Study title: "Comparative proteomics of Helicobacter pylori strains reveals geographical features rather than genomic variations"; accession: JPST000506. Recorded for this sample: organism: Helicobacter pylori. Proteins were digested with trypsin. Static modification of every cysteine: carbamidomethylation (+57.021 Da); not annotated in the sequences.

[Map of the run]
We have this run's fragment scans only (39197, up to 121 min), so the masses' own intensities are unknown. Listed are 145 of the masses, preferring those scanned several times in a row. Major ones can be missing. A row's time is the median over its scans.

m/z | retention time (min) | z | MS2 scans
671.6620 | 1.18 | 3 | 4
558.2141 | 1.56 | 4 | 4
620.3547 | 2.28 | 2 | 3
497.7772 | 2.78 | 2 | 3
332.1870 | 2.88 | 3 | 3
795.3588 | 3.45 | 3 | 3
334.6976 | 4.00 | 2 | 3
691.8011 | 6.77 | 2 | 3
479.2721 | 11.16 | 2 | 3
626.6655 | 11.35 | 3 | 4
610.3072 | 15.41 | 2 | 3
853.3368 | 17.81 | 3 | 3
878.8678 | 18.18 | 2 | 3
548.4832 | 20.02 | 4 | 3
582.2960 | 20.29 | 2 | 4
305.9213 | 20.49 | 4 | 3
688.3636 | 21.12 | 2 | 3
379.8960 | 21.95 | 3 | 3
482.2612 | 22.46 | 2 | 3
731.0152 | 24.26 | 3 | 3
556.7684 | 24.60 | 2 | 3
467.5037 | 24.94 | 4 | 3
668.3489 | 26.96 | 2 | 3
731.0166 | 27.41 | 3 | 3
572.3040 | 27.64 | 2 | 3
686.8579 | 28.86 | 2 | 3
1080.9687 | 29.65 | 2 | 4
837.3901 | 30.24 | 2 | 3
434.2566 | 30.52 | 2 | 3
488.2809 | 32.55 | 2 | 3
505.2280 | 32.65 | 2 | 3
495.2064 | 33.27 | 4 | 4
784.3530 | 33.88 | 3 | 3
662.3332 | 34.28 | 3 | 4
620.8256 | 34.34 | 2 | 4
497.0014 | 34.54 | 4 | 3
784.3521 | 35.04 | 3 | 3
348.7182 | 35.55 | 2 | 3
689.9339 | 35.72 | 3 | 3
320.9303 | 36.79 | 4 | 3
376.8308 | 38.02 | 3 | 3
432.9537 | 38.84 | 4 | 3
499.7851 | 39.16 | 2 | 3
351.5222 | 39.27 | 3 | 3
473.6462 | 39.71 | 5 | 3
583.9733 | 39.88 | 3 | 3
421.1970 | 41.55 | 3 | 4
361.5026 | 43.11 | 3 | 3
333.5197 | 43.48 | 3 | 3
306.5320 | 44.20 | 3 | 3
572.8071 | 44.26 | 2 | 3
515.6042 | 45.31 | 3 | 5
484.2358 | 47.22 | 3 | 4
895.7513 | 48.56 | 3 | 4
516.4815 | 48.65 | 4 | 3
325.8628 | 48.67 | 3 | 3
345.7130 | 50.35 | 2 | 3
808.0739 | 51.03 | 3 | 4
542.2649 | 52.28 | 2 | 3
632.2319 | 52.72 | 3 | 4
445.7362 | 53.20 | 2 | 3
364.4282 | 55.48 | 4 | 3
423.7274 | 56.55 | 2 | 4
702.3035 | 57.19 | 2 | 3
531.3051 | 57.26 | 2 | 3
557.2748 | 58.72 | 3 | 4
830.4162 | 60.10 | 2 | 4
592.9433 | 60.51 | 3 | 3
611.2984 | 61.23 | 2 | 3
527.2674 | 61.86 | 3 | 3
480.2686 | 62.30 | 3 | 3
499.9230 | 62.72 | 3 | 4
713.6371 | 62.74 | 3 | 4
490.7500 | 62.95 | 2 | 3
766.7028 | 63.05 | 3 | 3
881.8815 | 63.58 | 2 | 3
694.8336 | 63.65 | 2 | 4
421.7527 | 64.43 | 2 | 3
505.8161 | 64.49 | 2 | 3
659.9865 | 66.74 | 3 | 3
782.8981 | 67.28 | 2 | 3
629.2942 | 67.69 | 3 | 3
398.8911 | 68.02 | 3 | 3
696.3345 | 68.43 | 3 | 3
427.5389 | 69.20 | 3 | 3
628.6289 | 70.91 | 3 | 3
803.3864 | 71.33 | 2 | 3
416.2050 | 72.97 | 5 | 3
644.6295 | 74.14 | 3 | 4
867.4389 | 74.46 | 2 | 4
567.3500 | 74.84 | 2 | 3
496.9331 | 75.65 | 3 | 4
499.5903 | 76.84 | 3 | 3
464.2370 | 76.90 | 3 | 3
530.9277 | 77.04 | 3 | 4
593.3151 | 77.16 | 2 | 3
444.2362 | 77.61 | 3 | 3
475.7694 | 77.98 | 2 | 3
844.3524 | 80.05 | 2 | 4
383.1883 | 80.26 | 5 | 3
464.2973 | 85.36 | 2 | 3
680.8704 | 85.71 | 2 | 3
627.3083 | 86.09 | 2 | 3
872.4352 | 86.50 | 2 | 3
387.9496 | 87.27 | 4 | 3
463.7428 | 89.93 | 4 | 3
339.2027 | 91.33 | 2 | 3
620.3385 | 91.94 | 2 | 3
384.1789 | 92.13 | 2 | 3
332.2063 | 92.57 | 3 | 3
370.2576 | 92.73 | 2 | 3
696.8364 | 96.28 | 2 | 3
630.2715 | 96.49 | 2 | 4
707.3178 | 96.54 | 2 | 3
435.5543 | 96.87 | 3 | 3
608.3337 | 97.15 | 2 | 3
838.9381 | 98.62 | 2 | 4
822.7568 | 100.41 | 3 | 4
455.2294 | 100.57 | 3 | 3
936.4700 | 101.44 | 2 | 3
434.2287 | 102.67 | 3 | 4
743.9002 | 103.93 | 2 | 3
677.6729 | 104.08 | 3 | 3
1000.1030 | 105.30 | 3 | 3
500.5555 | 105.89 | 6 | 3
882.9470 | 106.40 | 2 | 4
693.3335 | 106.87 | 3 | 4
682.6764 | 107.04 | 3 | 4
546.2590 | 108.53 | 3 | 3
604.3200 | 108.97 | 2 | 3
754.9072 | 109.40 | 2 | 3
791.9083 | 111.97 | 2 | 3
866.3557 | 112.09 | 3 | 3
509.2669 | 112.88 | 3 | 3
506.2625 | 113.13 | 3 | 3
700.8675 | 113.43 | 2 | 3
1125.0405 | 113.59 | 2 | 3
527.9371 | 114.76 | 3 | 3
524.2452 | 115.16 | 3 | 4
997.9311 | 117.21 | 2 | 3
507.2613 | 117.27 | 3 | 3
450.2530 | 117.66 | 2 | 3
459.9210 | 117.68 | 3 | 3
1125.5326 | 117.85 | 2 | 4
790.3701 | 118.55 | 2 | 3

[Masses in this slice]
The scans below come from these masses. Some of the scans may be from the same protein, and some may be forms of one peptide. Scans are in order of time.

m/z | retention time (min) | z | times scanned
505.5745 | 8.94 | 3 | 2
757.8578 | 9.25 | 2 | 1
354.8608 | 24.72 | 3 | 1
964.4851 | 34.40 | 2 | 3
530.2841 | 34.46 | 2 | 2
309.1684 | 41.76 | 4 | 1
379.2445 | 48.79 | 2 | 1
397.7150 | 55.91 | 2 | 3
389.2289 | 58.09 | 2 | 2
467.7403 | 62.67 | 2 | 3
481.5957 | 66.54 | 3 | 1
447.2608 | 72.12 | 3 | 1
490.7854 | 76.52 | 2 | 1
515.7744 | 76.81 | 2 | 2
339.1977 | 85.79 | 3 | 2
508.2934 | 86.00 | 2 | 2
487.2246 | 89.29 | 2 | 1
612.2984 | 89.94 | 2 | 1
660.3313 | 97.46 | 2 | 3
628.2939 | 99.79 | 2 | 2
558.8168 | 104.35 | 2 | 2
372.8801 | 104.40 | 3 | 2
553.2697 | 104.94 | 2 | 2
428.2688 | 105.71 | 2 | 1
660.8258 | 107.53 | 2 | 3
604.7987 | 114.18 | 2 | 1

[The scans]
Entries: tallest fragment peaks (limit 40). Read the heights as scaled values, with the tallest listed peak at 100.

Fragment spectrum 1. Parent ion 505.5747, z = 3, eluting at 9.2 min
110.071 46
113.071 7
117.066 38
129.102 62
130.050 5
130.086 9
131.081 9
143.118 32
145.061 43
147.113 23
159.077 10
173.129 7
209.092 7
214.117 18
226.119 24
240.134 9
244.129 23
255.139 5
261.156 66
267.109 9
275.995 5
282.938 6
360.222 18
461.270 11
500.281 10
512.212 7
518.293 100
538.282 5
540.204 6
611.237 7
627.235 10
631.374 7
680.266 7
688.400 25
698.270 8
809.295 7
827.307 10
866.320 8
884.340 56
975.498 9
Explained peaks:
m/z 147.113: y1 +K
m/z 261.156: y2 +N
m/z 131.081: y2++
m/z 360.222: y3 +V
m/z 461.270: y4 +T
m/z 518.293: y5 +G
m/z 631.374: y6 +L
m/z 688.400: y7 +G
m/z 975.498: y10 +SAE
m/z 145.061: b2 +SG
m/z 540.204: b5 +EEH
m/z 627.235: b6 +S
m/z 698.270: b7 +A
m/z 827.307: b8 +E
m/z 884.340: b9 +G
m/z 129.102: y1-H2O
m/z 130.086: y1-NH3
m/z 244.129: y2-NH3
m/z 500.281: y5-H2O
m/z 680.266: b7-H2O
m/z 809.295: b8-H2O
m/z 866.320: b9-H2O
m/z 117.066: a2
m/z 512.212: a5
m/z 159.077: internal SA
m/z 214.117: internal VN
m/z 267.109: internal EH
m/z 110.071: Imm-H
Plausible peptides:
  SGEEHSAEGLGTVNK [almost certain, 99%]
From: Hemolysin (F7218_05725, A0A1Q2RUL0)

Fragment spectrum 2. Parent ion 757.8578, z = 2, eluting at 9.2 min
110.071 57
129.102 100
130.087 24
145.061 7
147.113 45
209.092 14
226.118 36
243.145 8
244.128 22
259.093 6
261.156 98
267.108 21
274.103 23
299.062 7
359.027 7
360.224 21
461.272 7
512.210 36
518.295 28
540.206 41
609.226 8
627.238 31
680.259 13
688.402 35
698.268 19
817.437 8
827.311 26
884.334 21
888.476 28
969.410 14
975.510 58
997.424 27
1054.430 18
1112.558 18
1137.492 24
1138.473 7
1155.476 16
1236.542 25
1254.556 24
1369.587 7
The same neutral mass as scan 1, at another charge and at about the same time. The peaks in common include that scan's b9, y1, y2, y3, y4, y5, y7 and y10.
Explained peaks:
m/z 147.113: y1 +K
m/z 261.156: y2 +N
m/z 360.224: y3 +V
m/z 461.272: y4 +T
m/z 518.295: y5 +G
m/z 688.402: y7 +GL
m/z 817.437: y8 +E
m/z 888.476: y9 +A
m/z 975.510: y10 +S
m/z 1112.558: y11 +H
m/z 145.061: b2 +SG
m/z 274.103: b3 +E
m/z 540.206: b5 +EH
m/z 627.238: b6 +S
m/z 698.268: b7 +A
m/z 827.311: b8 +E
m/z 884.334: b9 +G
m/z 997.424: b10 +L
m/z 1054.430: b11 +G
m/z 1155.476: b12 +T
m/z 1254.556: b13 +V
m/z 129.102: y1-H2O
m/z 130.087: y1-NH3
m/z 243.145: y2-H2O
m/z 244.128: y2-NH3
m/z 609.226: b6-H2O
m/z 680.259: b7-H2O
m/z 1137.492: b12-H2O
m/z 1236.542: b13-H2O
m/z 512.210: a5
m/z 259.093: internal EE
m/z 267.108: internal EH
m/z 110.071: Imm-H
Plausible peptides:
  SGEEHSAEGLGTVNK [almost certain, 99%]
From: Hemolysin (F7218_05725, A0A1Q2RUL0)

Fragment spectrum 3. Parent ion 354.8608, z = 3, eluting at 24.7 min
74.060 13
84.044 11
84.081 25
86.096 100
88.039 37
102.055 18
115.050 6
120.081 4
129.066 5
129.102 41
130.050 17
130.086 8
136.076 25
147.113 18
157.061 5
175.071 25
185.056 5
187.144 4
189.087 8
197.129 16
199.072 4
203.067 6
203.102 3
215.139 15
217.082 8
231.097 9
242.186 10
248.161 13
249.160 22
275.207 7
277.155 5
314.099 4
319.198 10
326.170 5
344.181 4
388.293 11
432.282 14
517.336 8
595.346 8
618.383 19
Explained peaks:
m/z 147.113: y1 +K
m/z 74.060: y1++
m/z 275.207: y2 +K
m/z 388.293: y3 +L
m/z 517.336: y4 +E
m/z 618.383: y5 +T
m/z 203.067: b2 +DS
m/z 129.102: y1-H2O
m/z 130.086: y1-NH3
m/z 185.056: b2-H2O
m/z 314.099: b3-H2O
m/z 88.039: a1
m/z 175.071: a2
m/z 187.144: internal IT-CO
m/z 189.087: internal SE-CO
m/z 197.129: internal IT-H2O
m/z 199.072: internal SE-H2O
m/z 203.102: internal TE-CO
m/z 215.139: internal IT
m/z 217.082: internal SE
m/z 231.097: internal TE
m/z 242.186: internal LK
m/z 326.170: internal EIT-H2O
m/z 344.181: internal EIT
m/z 84.044: Imm-E-H2O
m/z 84.081: Imm-K-NH3
m/z 86.096: Imm-L/I
m/z 102.055: Imm-E
Plausible peptides:
  DSEITELKK [almost certain, 99%]
From: Hemolysin (F7218_05725, A0A1Q2RUL0)

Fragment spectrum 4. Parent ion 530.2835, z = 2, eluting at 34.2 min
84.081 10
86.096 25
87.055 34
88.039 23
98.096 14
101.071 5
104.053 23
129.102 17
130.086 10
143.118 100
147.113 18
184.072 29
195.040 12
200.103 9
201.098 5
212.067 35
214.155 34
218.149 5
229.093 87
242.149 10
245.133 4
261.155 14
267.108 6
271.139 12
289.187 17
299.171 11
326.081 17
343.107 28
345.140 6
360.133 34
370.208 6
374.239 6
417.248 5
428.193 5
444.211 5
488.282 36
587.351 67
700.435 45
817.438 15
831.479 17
Explained peaks:
m/z 147.113: y1 +K
m/z 218.149: y2 +A
m/z 289.187: y3 +A
m/z 417.248: y4 +Q
m/z 488.282: y5 +A
m/z 587.351: y6 +V
m/z 700.435: y7 +I
m/z 831.479: y8 +M
m/z 229.093: b2 +NN
m/z 360.133: b3 +M
m/z 129.102: y1-H2O
m/z 130.086: y1-NH3
m/z 212.067: b2-NH3
m/z 343.107: b3-NH3
m/z 87.055: a1
m/z 201.098: a2
m/z 200.103: internal AQ
m/z 245.133: internal MI
m/z 271.139: internal AQA
m/z 299.171: internal VAQ
m/z 370.208: internal VAQA
m/z 84.081: Imm-K-NH3
m/z 86.096: Imm-L/I
m/z 101.071: Imm-Q
m/z 104.053: Imm-M
Plausible peptides:
  NNMIVAQAAK [almost certain, 99%]
From: Hemolysin (F7218_05725, A0A1Q2RUL0)

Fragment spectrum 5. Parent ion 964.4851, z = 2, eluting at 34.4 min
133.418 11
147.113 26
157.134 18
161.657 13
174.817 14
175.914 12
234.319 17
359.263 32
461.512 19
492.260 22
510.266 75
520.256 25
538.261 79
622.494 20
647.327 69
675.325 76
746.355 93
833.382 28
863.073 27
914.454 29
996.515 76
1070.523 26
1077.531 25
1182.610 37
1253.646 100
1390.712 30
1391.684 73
Explained peaks:
m/z 147.113: y1 +K
m/z 359.263: y3 +LV
m/z 996.515: y9
m/z 1182.610: y11 +SV
m/z 1253.646: y12 +A
m/z 1390.712: y13 +H
m/z 538.261: b5
m/z 675.325: b6 +H
m/z 746.355: b7 +A
m/z 833.382: b8 +S
m/z 520.256: b5-H2O
m/z 914.454: b9-H2O
m/z 157.134: a2
m/z 510.266: a5
m/z 647.327: a6
Plausible peptides:
  ALESHHASVHAEANDLVK [highly likely, 90%]
From: Hemolysin (F7218_05725, A0A1Q2RUL0)

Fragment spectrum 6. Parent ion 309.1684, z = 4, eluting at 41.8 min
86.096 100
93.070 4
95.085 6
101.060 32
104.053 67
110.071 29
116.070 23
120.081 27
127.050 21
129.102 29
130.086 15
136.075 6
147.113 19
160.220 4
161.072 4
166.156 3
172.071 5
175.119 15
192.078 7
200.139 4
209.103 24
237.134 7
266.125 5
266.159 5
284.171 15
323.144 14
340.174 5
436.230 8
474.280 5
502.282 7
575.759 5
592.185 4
Explained peaks:
m/z 147.113: y1 +K
m/z 284.171: y2 +H
m/z 209.103: b2 +AH
m/z 266.125: b3 +G
m/z 323.144: b4 +G
m/z 436.230: b5 +I
m/z 129.102: y1-H2O
m/z 130.086: y1-NH3
m/z 266.159: y2-H2O
m/z 172.071: internal GN
m/z 237.134: internal VH
m/z 86.096: Imm-L/I
m/z 104.053: Imm-M
m/z 110.071: Imm-H
Plausible peptides:
  AHGGIMGNIVHK [almost certain, 99%]
From: Carboxylate transporter (AM496_07140, A0ABD4B3U8)

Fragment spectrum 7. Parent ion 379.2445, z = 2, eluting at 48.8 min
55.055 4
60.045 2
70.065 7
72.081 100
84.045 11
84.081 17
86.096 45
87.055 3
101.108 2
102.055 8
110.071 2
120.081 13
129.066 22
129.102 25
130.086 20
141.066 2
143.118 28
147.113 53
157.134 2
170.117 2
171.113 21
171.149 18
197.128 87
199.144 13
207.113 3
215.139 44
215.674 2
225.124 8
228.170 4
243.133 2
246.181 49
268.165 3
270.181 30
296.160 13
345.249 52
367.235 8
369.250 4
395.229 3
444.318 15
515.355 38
Explained peaks:
m/z 147.113: y1 +K
m/z 246.181: y2 +V
m/z 345.249: y3 +V
m/z 444.318: y4 +V
m/z 515.355: y5 +A
m/z 243.133: b2 +EI
m/z 129.102: y1-H2O
m/z 130.086: y1-NH3
m/z 228.170: y2-H2O
m/z 225.124: b2-H2O
m/z 296.160: b3-H2O
m/z 395.229: b4-H2O
m/z 102.055: a1
m/z 215.139: a2
m/z 143.118: internal AV-CO
m/z 171.113: internal AV
m/z 171.149: internal VV-CO
m/z 199.144: internal VV
m/z 270.181: internal AVV
m/z 369.250: internal AVVV
m/z 72.081: Imm-V
m/z 84.045: Imm-E-H2O
m/z 84.081: Imm-K-NH3
m/z 86.096: Imm-L/I
m/z 101.108: Imm-K
Plausible peptides:
  EIAVVVK [almost certain, 98%]
From: Hemolysin (F7218_05725, A0A1Q2RUL0)

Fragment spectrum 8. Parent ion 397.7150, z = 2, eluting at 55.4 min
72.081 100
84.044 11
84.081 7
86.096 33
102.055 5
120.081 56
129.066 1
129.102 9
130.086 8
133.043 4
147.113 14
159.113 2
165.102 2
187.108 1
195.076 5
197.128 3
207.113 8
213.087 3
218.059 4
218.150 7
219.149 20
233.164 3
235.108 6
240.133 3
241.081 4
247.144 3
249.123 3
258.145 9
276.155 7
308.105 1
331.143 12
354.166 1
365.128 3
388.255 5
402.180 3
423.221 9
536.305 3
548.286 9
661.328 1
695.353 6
Explained peaks:
m/z 147.113: y1 +K
m/z 218.150: y2 +A
m/z 388.255: y4 +GL
m/z 548.286: y5 +C
m/z 695.353: y6 +F
m/z 247.144: b2 +VF
m/z 129.102: y1-H2O
m/z 130.086: y1-NH3
m/z 219.149: a2
m/z 218.059: internal CG
m/z 308.105: internal FC
m/z 331.143: internal CGL
m/z 365.128: internal FCG
m/z 402.180: internal CGLA
m/z 72.081: Imm-V
m/z 84.081: Imm-K-NH3
m/z 86.096: Imm-L/I
m/z 120.081: Imm-F
m/z 133.043: Imm-C(cam)
Plausible peptides:
  VFCGLAK [almost certain, 99%]
From: Hemolysin (F7218_05725, A0A1Q2RUL0)

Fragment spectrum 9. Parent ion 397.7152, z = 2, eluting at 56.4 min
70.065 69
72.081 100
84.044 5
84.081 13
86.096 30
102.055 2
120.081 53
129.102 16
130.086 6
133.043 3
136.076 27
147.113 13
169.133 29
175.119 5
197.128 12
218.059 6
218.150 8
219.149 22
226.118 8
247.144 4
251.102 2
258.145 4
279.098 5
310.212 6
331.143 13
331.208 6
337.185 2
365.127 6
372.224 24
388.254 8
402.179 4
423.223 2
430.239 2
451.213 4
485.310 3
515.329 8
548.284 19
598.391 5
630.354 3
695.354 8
Same precursor as scan 8. Recurring here: scan 8's b2, y1, y2, y4, y5 and y6.
Explained peaks:
m/z 147.113: y1 +K
m/z 218.150: y2 +A
m/z 388.254: y4 +GL
m/z 548.284: y5 +C
m/z 695.354: y6 +F
m/z 247.144: b2 +VF
m/z 129.102: y1-H2O
m/z 130.086: y1-NH3
m/z 219.149: a2
m/z 218.059: internal CG
m/z 331.143: internal CGL
m/z 365.127: internal FCG
m/z 402.179: internal CGLA
m/z 72.081: Imm-V
m/z 84.081: Imm-K-NH3
m/z 86.096: Imm-L/I
m/z 120.081: Imm-F
m/z 133.043: Imm-C(cam)
Plausible peptides:
  VFCGLAK [almost certain, 98%]
From: Hemolysin (F7218_05725, A0A1Q2RUL0)

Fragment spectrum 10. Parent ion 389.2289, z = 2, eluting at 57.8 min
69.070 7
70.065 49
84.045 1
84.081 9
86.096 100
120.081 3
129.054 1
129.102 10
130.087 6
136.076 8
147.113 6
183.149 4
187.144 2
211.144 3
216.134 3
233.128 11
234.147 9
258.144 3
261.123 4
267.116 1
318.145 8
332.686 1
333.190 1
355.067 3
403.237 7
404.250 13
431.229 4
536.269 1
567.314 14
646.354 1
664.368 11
Explained peaks:
m/z 147.113: y1 +K
m/z 234.147: y2 +S
m/z 404.250: y4 +GI
m/z 567.314: y5 +Y
m/z 664.368: y6 +P
m/z 332.686: y6++
m/z 211.144: b2 +IP
m/z 431.229: b4 +YG
m/z 129.102: y1-H2O
m/z 130.087: y1-NH3
m/z 216.134: y2-H2O
m/z 646.354: y6-H2O
m/z 183.149: a2
m/z 403.237: a4
m/z 233.128: internal PY-CO
m/z 258.144: internal GIS
m/z 261.123: internal PY
m/z 318.145: internal PYG
m/z 70.065: Imm-P
m/z 84.081: Imm-K-NH3
m/z 86.096: Imm-L/I
m/z 136.076: Imm-Y
Plausible peptides:
  IPYGISK [almost certain, 99%]
From: Glutamine synthetase (glnA, P94845)

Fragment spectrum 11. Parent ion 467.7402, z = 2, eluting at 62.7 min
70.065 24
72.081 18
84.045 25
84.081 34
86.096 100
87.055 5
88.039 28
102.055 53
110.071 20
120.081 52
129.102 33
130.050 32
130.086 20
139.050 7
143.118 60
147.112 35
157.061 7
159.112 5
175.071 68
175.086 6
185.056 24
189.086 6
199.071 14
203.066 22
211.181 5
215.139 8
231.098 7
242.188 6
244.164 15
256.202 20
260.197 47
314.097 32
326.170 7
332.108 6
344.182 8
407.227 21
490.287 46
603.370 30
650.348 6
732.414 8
Against scan 3, this peptide measures about 128.09 Da lighter. The peaks in common include scan 3's b2 and y1. Moved by the same mass: that scan's y3 to 260.197 (y2 here), y5 to 490.287 (y4 here).
Explained peaks:
m/z 147.112: y1 +K
m/z 260.197: y2 +L
m/z 490.287: y4 +TE
m/z 603.370: y5 +I
m/z 732.414: y6 +E
m/z 203.066: b2 +DS
m/z 332.108: b3 +E
m/z 129.102: y1-H2O
m/z 130.086: y1-NH3
m/z 242.188: y2-H2O
m/z 185.056: b2-H2O
m/z 314.097: b3-H2O
m/z 88.039: a1
m/z 175.071: a2
m/z 215.139: internal IT
m/z 231.098: internal TE
m/z 326.170: internal EIT-H2O
m/z 344.182: internal EIT
m/z 84.045: Imm-E-H2O
m/z 84.081: Imm-K-NH3
m/z 86.096: Imm-L/I
m/z 102.055: Imm-E
Plausible peptides:
  DSEITELK [almost certain, 99%]
From: Hemolysin (F7218_05725, A0A1Q2RUL0)

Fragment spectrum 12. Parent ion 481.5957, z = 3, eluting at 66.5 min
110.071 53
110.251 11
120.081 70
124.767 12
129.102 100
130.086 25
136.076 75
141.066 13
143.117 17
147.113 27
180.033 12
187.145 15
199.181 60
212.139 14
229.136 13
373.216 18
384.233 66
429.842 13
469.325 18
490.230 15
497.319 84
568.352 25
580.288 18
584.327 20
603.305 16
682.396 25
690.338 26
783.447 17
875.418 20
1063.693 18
Explained peaks:
m/z 147.113: y1 +K
m/z 490.230: y4 +NND
m/z 603.305: y5 +L
m/z 690.338: y6 +S
m/z 875.418: y8 +NA
m/z 384.233: b3 +RLN
m/z 497.319: b4 +I
m/z 568.352: b5 +A
m/z 682.396: b6 +N
m/z 129.102: y1-H2O
m/z 130.086: y1-NH3
m/z 469.325: a4
Plausible peptides:
  RLNIANASLNNDK [almost certain, 99%]
From: a variant or close relative of Toxin (HGK51_02995, A0ABD7CCW3)

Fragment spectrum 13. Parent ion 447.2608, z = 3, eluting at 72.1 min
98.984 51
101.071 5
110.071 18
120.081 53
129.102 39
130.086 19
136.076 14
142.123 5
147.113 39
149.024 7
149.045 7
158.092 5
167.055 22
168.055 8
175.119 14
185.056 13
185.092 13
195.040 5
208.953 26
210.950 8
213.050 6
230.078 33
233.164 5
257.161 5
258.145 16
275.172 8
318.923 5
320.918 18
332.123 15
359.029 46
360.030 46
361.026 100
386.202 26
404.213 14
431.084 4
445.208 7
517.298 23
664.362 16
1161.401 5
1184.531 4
Explained peaks: none
Plausible peptides: no confident match

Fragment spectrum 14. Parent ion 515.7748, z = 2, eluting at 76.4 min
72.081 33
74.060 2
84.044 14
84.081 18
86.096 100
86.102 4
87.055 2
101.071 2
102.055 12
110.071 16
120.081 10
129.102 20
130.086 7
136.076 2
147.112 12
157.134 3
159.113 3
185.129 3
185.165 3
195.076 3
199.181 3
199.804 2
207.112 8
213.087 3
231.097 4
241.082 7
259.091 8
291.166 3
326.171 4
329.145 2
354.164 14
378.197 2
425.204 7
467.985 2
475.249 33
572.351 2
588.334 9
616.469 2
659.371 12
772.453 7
Explained peaks:
m/z 147.112: y1 +K
m/z 291.166: y3 +GS
m/z 378.197: y4 +S
m/z 475.249: y5 +P
m/z 588.334: y6 +L
m/z 659.371: y7 +A
m/z 772.453: y8 +I
m/z 259.091: b2 +EE
m/z 129.102: y1-H2O
m/z 130.086: y1-NH3
m/z 241.082: b2-H2O
m/z 354.164: b3-H2O
m/z 425.204: b4-H2O
m/z 102.055: a1
m/z 231.097: a2
m/z 157.134: internal IA-CO
m/z 185.129: internal IA
m/z 329.145: internal PSGS
m/z 84.044: Imm-E-H2O
m/z 84.081: Imm-K-NH3
m/z 86.096: Imm-L/I
Plausible peptides:
  EEIALPSGSK [almost certain, 99%]
From: Putative biopolymer transport protein ExbD-like 1 (HP_1129, O25754) (or a close relative)

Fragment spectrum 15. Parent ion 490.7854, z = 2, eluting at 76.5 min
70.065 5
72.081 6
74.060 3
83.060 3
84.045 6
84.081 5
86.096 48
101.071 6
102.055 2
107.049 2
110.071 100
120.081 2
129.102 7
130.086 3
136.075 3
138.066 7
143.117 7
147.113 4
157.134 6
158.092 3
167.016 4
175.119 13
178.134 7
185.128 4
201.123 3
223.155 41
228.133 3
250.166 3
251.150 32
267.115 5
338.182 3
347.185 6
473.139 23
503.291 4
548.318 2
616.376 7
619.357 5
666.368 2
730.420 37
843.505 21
Explained peaks:
m/z 175.119: y1 +R
m/z 503.291: y4 +QSL
m/z 616.376: y5 +L
m/z 730.420: y6 +N
m/z 843.505: y7 +L
m/z 251.150: b2 +HL
m/z 347.185: b6++
m/z 158.092: y1-NH3
m/z 338.182: b6-H2O++
m/z 223.155: a2
m/z 201.123: internal SL
m/z 228.133: internal LN
m/z 84.045: Imm-Q-NH3
m/z 86.096: Imm-L/I
m/z 101.071: Imm-Q
m/z 110.071: Imm-H
Plausible peptides:
  HLNLQSLR [almost certain, 99%]
From: Phosphoglucosamine mutase (glmM, P25177)

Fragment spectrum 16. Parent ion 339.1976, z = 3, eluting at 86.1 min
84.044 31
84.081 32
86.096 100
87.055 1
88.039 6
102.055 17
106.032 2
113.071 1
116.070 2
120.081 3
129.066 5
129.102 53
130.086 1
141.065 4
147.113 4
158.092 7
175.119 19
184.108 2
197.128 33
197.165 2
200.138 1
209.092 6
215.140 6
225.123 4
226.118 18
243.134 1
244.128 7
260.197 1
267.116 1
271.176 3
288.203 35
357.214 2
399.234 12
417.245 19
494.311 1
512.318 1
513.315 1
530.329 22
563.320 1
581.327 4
Explained peaks:
m/z 175.119: y1 +R
m/z 288.203: y2 +I
m/z 417.245: y3 +E
m/z 530.329: y4 +L
m/z 243.134: b2 +EL
m/z 158.092: y1-NH3
m/z 271.176: y2-NH3
m/z 399.234: y3-H2O
m/z 512.318: y4-H2O
m/z 225.123: b2-H2O
m/z 581.327: b5-H2O
m/z 102.055: a1
m/z 215.140: a2
m/z 244.128: internal DK
m/z 357.214: internal LDK
m/z 84.044: Imm-E-H2O
m/z 84.081: Imm-K-NH3
m/z 86.096: Imm-L/I
m/z 88.039: Imm-D
Plausible peptides:
  ELDKLEIR [almost certain, 99%]
From: Phosphoglucosamine mutase (glmM, P25177)

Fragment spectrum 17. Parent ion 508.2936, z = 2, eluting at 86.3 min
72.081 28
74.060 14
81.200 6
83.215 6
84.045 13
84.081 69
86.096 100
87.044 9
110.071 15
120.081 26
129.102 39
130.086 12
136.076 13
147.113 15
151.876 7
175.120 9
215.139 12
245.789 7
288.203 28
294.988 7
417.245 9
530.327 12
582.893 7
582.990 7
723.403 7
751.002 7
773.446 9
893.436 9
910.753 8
Same neutral mass as scan 16, at another charge and at about the same time. Recurring here: that scan's y1, y2, y3 and y4.
Explained peaks:
m/z 175.120: y1 +R
m/z 288.203: y2 +I
m/z 417.245: y3 +E
m/z 530.327: y4 +L
m/z 773.446: y6 +DK
m/z 215.139: a2
m/z 84.045: Imm-E-H2O
m/z 84.081: Imm-K-NH3
m/z 86.096: Imm-L/I
Plausible peptides:
  ELDKLEIR [almost certain, 99%]
From: Phosphoglucosamine mutase (glmM, P25177)

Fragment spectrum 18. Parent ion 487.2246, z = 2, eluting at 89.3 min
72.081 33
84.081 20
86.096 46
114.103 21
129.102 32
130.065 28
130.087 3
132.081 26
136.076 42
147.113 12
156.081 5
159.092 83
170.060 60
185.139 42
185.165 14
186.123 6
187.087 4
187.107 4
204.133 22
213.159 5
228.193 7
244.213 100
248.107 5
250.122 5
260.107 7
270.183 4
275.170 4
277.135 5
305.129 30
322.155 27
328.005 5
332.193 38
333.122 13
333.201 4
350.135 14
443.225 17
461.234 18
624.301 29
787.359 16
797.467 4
Explained peaks:
m/z 147.113: y1 +K
m/z 204.133: y2 +G
m/z 275.170: y3 +A
m/z 332.193: y4 +G
m/z 461.234: y5 +E
m/z 624.301: y6 +Y
m/z 787.359: y7 +Y
m/z 129.102: y1-H2O
m/z 130.087: y1-NH3
m/z 186.123: y2-H2O
m/z 187.107: y2-NH3
m/z 443.225: y5-H2O
m/z 322.155: a2
m/z 350.135: internal YEG
m/z 84.081: Imm-K-NH3
m/z 136.076: Imm-Y
m/z 159.092: Imm-W
Plausible peptides:
  WYYEGAGK [almost certain, 99%]
From: Hemolysin (F7218_05725, A0A1Q2RUL0)

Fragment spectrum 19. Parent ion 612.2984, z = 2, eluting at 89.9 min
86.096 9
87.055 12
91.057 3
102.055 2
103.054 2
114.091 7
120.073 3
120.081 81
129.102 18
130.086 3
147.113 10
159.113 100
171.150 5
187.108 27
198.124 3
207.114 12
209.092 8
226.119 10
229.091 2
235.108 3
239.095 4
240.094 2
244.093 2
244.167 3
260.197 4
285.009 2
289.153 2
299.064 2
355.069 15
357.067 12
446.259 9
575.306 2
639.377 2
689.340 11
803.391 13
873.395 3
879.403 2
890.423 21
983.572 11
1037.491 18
Explained peaks:
m/z 147.113: y1 +K
m/z 260.197: y2 +L
m/z 446.259: y4 +GE
m/z 575.306: y5 +E
m/z 803.391: y7 +NN
m/z 890.423: y8 +S
m/z 1037.491: y9 +F
m/z 187.108: b2 +SV
m/z 129.102: y1-H2O
m/z 130.086: y1-NH3
m/z 873.395: y8-NH3
m/z 159.113: a2
m/z 207.114: internal FS-CO
m/z 229.091: internal NN
m/z 235.108: internal FS
m/z 244.093: internal NE
m/z 86.096: Imm-L/I
m/z 87.055: Imm-N
m/z 102.055: Imm-E
m/z 120.081: Imm-F
Plausible peptides:
  SVFSNNEGELK [almost certain, 99%]
From: 6-carboxy-5,6,7,8-tetrahydropterin synthase (HK440_05260, A0AAE7DU03)

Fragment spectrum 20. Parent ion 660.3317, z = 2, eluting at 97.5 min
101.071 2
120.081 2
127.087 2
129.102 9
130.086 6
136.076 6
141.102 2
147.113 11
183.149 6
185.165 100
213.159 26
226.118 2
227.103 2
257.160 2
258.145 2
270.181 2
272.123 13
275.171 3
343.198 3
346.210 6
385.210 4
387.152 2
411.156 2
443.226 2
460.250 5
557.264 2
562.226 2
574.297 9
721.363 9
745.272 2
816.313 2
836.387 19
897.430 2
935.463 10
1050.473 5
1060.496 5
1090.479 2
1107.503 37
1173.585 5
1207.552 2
Explained peaks:
m/z 147.113: y1 +K
m/z 275.171: y2 +Q
m/z 346.210: y3 +A
m/z 460.250: y4 +N
m/z 574.297: y5 +N
m/z 721.363: y6 +F
m/z 836.387: y7 +D
m/z 935.463: y8 +V
m/z 1050.473: y9 +D
m/z 1107.503: y10 +G
m/z 213.159: b2 +IV
m/z 270.181: b3 +G
m/z 385.210: b4 +D
m/z 129.102: y1-H2O
m/z 130.086: y1-NH3
m/z 257.160: y2-H2O
m/z 258.145: y2-NH3
m/z 443.226: y4-NH3
m/z 557.264: y5-NH3
m/z 1090.479: y10-NH3
m/z 185.165: a2
m/z 272.123: internal VGD
m/z 387.152: internal GDVD
m/z 101.071: Imm-Q
m/z 120.081: Imm-F
Plausible peptides:
  IVGDVDFNNAQK [almost certain, 99%]
From: a variant or close relative of Bifunctional protein FolD (folD, P56467)

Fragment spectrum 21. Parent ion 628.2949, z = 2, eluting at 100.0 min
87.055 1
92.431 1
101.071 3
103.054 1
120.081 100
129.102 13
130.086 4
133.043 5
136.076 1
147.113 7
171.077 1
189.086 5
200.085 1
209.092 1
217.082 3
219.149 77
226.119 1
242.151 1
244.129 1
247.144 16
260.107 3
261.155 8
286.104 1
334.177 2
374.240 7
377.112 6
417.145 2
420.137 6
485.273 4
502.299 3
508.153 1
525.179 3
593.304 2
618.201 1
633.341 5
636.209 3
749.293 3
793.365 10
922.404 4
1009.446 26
Explained peaks:
m/z 147.113: y1 +K
m/z 261.155: y2 +N
m/z 374.240: y3 +L
m/z 502.299: y4 +Q
m/z 633.341: y5 +M
m/z 793.365: y6 +C
m/z 922.404: y7 +E
m/z 1009.446: y8 +S
m/z 247.144: b2 +FV
m/z 334.177: b3 +S
m/z 129.102: y1-H2O
m/z 130.086: y1-NH3
m/z 244.129: y2-NH3
m/z 485.273: y4-NH3
m/z 219.149: a2
m/z 189.086: internal SE-CO
m/z 217.082: internal SE
m/z 242.151: internal QL
m/z 260.107: internal MQ
m/z 377.112: internal SEC
m/z 420.137: internal CMQ
m/z 508.153: internal SECM
m/z 87.055: Imm-N
m/z 101.071: Imm-Q
m/z 120.081: Imm-F
m/z 133.043: Imm-C(cam)
Plausible peptides:
  FVSECMQLNK [almost certain, 99%]
From: Phosphoglucosamine mutase (glmM, P25177)

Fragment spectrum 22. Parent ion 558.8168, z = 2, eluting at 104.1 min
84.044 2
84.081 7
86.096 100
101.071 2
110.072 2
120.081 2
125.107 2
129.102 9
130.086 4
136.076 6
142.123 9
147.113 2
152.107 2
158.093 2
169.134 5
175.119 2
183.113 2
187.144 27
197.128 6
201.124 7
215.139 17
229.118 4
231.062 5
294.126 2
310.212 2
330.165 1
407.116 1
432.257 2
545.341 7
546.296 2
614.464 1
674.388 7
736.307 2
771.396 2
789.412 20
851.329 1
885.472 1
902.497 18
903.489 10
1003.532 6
Explained peaks:
m/z 147.113: y1 +K
m/z 432.257: y3 +RE
m/z 545.341: y4 +I
m/z 674.388: y5 +E
m/z 789.412: y6 +D
m/z 902.497: y7 +L
m/z 215.139: b2 +LT
m/z 129.102: y1-H2O
m/z 130.086: y1-NH3
m/z 771.396: y6-H2O
m/z 885.472: y7-NH3
m/z 197.128: b2-H2O
m/z 310.212: b3-H2O
m/z 187.144: a2
m/z 201.124: internal LD-CO
m/z 229.118: internal LD
m/z 330.165: internal TLD
m/z 84.044: Imm-E-H2O
m/z 84.081: Imm-K-NH3
m/z 86.096: Imm-L/I
Plausible peptides:
  LTLDEIREK [almost certain, 99%]
From: Glutamine synthetase (glnA, P94845)

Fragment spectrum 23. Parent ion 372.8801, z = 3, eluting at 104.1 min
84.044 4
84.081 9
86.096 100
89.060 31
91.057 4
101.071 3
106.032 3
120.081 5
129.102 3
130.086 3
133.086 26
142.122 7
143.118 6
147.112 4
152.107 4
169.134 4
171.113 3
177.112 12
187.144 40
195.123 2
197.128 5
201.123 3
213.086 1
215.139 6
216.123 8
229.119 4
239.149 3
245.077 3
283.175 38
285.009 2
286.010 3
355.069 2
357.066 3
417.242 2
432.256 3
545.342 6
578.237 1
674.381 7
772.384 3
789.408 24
Same neutral mass as scan 22, at another charge and at about the same time. The peaks in common include that scan's b2, y1, y3, y4, y5 and y6.
Explained peaks:
m/z 147.112: y1 +K
m/z 432.256: y3 +RE
m/z 545.342: y4 +I
m/z 674.381: y5 +E
m/z 789.408: y6 +D
m/z 215.139: b2 +LT
m/z 129.102: y1-H2O
m/z 130.086: y1-NH3
m/z 772.384: y6-NH3
m/z 197.128: b2-H2O
m/z 187.144: a2
m/z 201.123: internal LD-CO
m/z 229.119: internal LD
m/z 245.077: internal DE
m/z 84.044: Imm-E-H2O
m/z 84.081: Imm-K-NH3
m/z 86.096: Imm-L/I
Plausible peptides:
  LTLDEIREK [almost certain, 99%]
From: Glutamine synthetase (glnA, P94845)

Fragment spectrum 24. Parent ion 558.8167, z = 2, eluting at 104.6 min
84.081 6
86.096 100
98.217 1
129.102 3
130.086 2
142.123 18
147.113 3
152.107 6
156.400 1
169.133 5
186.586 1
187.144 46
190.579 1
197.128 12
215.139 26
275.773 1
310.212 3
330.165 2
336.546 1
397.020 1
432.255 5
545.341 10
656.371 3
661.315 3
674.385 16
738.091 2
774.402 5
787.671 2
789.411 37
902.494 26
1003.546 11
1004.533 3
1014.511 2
The same precursor as scan 22. The peaks in common include that scan's b2, y1, y3, y4, y5, y6 and y7.
Explained peaks:
m/z 147.113: y1 +K
m/z 432.255: y3 +RE
m/z 545.341: y4 +I
m/z 674.385: y5 +E
m/z 789.411: y6 +D
m/z 902.494: y7 +L
m/z 1003.546: y8 +T
m/z 215.139: b2 +LT
m/z 129.102: y1-H2O
m/z 130.086: y1-NH3
m/z 656.371: y5-H2O
m/z 197.128: b2-H2O
m/z 310.212: b3-H2O
m/z 187.144: a2
m/z 330.165: internal TLD
m/z 84.081: Imm-K-NH3
m/z 86.096: Imm-L/I
Plausible peptides:
  LTLDEIREK [almost certain, 99%]
From: Glutamine synthetase (glnA, P94845)

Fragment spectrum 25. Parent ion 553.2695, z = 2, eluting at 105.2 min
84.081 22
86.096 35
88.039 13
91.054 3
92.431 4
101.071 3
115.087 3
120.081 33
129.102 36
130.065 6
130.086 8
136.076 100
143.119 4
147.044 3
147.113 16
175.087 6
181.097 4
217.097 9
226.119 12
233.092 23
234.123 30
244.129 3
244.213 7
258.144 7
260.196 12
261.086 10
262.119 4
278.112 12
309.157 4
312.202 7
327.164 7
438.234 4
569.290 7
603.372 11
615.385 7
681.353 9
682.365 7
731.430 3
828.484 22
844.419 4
Explained peaks:
m/z 147.113: y1 +K
m/z 438.234: y3 +YQ
m/z 681.353: y6 +SGV
m/z 844.419: y7 +Y
m/z 262.119: b2 +NF
m/z 129.102: y1-H2O
m/z 130.086: y1-NH3
m/z 258.144: y2-NH3
m/z 234.123: a2
m/z 226.119: internal SGV-H2O
m/z 244.129: internal SGV
m/z 84.081: Imm-K-NH3
m/z 101.071: Imm-Q
m/z 120.081: Imm-F
m/z 136.076: Imm-Y
Plausible peptides:
  NFYSGVYQK [highly likely, 95%]
From: Short-chain dehydrogenase/reductase (DD776_04795, A0A496JBK3)

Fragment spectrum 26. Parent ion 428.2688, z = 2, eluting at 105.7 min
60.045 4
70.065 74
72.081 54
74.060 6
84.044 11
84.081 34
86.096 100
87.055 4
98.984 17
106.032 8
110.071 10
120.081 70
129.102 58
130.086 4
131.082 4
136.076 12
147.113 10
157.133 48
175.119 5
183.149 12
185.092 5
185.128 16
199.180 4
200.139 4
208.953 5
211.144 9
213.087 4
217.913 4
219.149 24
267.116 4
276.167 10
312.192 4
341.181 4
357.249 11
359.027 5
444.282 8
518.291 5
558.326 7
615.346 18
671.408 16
Explained peaks:
m/z 147.113: y1 +K
m/z 357.249: y3 +PI
m/z 444.282: y4 +S
m/z 558.326: y5 +N
m/z 671.408: y6 +L
m/z 185.128: b2 +AL
m/z 129.102: y1-H2O
m/z 130.086: y1-NH3
m/z 157.133: a2
m/z 183.149: internal PI-CO
m/z 185.092: internal SP
m/z 211.144: internal PI
m/z 60.045: Imm-S
m/z 70.065: Imm-P
m/z 84.081: Imm-K-NH3
m/z 86.096: Imm-L/I
m/z 87.055: Imm-N
Plausible peptides:
  ALLNSPIK [highly likely, 90%]
From: Periplasmic protein (HGK51_03240, A0ABD7CBX8)

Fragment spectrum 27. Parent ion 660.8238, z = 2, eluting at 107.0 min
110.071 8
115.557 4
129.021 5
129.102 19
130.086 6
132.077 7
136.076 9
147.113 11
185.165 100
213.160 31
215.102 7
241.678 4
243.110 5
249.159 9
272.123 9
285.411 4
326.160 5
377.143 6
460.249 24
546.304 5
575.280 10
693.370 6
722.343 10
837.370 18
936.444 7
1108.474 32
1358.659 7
Relative to scan 20, the neutral mass is about 0.98 Da heavier. The peaks in common include scan 20's b2, y1 and y4. Shifted by that mass: scan 20's y5 to 575.280, y6 to 722.343, y7 to 837.370, y8 to 936.444, y10 to 1108.474.
Explained peaks:
m/z 147.113: y1 +K
m/z 460.249: y4 +NAQ
m/z 575.280: y5 +N(deam)
m/z 722.343: y6 +F
m/z 837.370: y7 +D
m/z 936.444: y8 +V
m/z 1108.474: y10 +GD
m/z 213.160: b2 +IV
m/z 129.102: y1-H2O
m/z 130.086: y1-NH3
m/z 185.165: a2
m/z 215.102: internal DV
m/z 272.123: internal VGD
m/z 377.143: internal FN(deam)N
Plausible peptides:
  IVGDVDFN(deam)NAQK [highly likely, 95%]
From: a variant or close relative of Bifunctional protein FolD (folD, P56467)

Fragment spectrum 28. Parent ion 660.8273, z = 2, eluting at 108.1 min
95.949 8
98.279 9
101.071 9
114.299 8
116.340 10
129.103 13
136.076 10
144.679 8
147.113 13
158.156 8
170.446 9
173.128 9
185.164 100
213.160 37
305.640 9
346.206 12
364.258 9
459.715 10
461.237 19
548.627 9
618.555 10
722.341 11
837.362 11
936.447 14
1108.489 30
The same precursor as scan 27. A modification may sit on another residue here, which would move the fragments between the two sites. Shared peaks include scan 27's b2, y1, y6, y7, y8 and y10.
Explained peaks:
m/z 147.113: y1 +K
m/z 346.206: y3 +AQ
m/z 461.237: y4 +N(deam)
m/z 722.341: y6 +FN
m/z 837.362: y7 +D
m/z 936.447: y8 +V
m/z 1108.489: y10 +GD
m/z 213.160: b2 +IV
m/z 129.103: y1-H2O
m/z 459.715: y8-H2O++
m/z 185.164: a2
m/z 101.071: Imm-Q
Plausible peptides:
  IVGDVDFNN(deam)AQK [highly likely, 95%]
From: a variant or close relative of Bifunctional protein FolD (folD, P56467)

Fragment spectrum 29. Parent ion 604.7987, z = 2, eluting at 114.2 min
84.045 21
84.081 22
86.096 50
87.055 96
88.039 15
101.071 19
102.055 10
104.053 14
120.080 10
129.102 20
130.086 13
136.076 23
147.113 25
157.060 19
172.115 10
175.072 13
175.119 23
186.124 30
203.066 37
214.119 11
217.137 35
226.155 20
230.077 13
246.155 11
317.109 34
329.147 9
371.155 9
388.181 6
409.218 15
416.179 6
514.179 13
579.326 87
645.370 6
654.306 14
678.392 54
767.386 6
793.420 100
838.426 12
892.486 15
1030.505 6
Explained peaks:
m/z 175.119: y1 +R
m/z 246.155: y2 +A
m/z 409.218: y3 +Y
m/z 579.326: y5 +GL
m/z 678.392: y6 +V
m/z 793.420: y7 +D
m/z 892.486: y8 +V
m/z 203.066: b2 +SD
m/z 317.109: b3 +N
m/z 416.179: b4 +V
m/z 514.179: b5-NH3
m/z 175.072: a2
m/z 388.181: a4
m/z 186.124: internal NV-CO
m/z 214.119: internal NV
m/z 230.077: internal DN
m/z 329.147: internal DNV
m/z 86.096: Imm-L/I
m/z 87.055: Imm-N
m/z 88.039: Imm-D
m/z 136.076: Imm-Y
Plausible peptides:
  SDNVDVGLYAR [almost certain, 99%]
From: Toxin (HGK51_02995, A0ABD7CCW3)

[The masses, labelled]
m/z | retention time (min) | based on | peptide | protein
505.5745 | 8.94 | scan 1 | SGEEHSAEGLGTVNK | Hemolysin (A0A1Q2RUL0)
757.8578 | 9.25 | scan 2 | SGEEHSAEGLGTVNK | Hemolysin (A0A1Q2RUL0)
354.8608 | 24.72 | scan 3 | DSEITELKK | Hemolysin (A0A1Q2RUL0)
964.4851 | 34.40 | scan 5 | ALESHHASVHAEANDLVK | Hemolysin (A0A1Q2RUL0)
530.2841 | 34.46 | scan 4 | NNMIVAQAAK | Hemolysin (A0A1Q2RUL0)
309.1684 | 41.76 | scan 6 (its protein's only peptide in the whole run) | AHGGIMGNIVHK | Carboxylate transporter (A0ABD4B3U8) (rests on one peptide)
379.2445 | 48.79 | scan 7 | EIAVVVK | Hemolysin (A0A1Q2RUL0)
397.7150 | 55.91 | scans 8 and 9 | VFCGLAK | Hemolysin (A0A1Q2RUL0)
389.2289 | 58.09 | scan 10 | IPYGISK | glnA
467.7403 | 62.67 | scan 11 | DSEITELK | Hemolysin (A0A1Q2RUL0)
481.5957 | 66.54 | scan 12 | RLNIANASLNNDK | a variant or close relative of Toxin (A0ABD7CCW3)
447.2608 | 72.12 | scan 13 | unknown | -
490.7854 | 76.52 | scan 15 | HLNLQSLR | glmM
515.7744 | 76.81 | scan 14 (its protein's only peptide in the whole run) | EEIALPSGSK | HP_1129 (or a close relative) (rests on one peptide)
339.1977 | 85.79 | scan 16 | ELDKLEIR | glmM
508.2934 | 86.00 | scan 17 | ELDKLEIR | glmM
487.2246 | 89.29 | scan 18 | WYYEGAGK | Hemolysin (A0A1Q2RUL0)
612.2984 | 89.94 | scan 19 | SVFSNNEGELK | 6-carboxy-5,6,7,8-tetrahydropterin synthase (A0AAE7DU03)
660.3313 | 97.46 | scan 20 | IVGDVDFNNAQK | a variant or close relative of folD
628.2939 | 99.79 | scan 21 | FVSECMQLNK | glmM
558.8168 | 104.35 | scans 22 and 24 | LTLDEIREK | glnA
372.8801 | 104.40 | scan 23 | LTLDEIREK | glnA
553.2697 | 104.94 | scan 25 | NFYSGVYQK | Short-chain dehydrogenase/reductase (A0A496JBK3)
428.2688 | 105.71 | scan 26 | ALLNSPIK | Periplasmic protein (A0ABD7CBX8)
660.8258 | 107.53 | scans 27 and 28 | IVGDVDFN(deam)NAQK | a variant or close relative of folD
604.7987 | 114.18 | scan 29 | SDNVDVGLYAR | Toxin (A0ABD7CCW3)

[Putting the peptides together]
- Scans 1, 2, 3, 4, 5, 7, 8, 9, 11 and 18: 8 peptides of Hemolysin (F7218_05725, A0A1Q2RUL0). These scans cover residues 15-23, 147-161, 245-251, 287-296, 306-312, 345-352 and 363-380 of its 433 residues.
- Scans 10, 22, 23 and 24: 2 peptides of Glutamine synthetase (glnA, P94845). These scans cover residues 355-361 and 409-417 of its 481 residues.
- Scans 12 and 29: 2 peptides of Toxin (HGK51_02995, A0ABD7CCW3) or of its close relatives.
- Scans 15, 16, 17 and 21: 3 peptides of Phosphoglucosamine mutase (glmM, P25177). These scans cover residues 170-177, 312-321 and 398-405 of its 445 residues.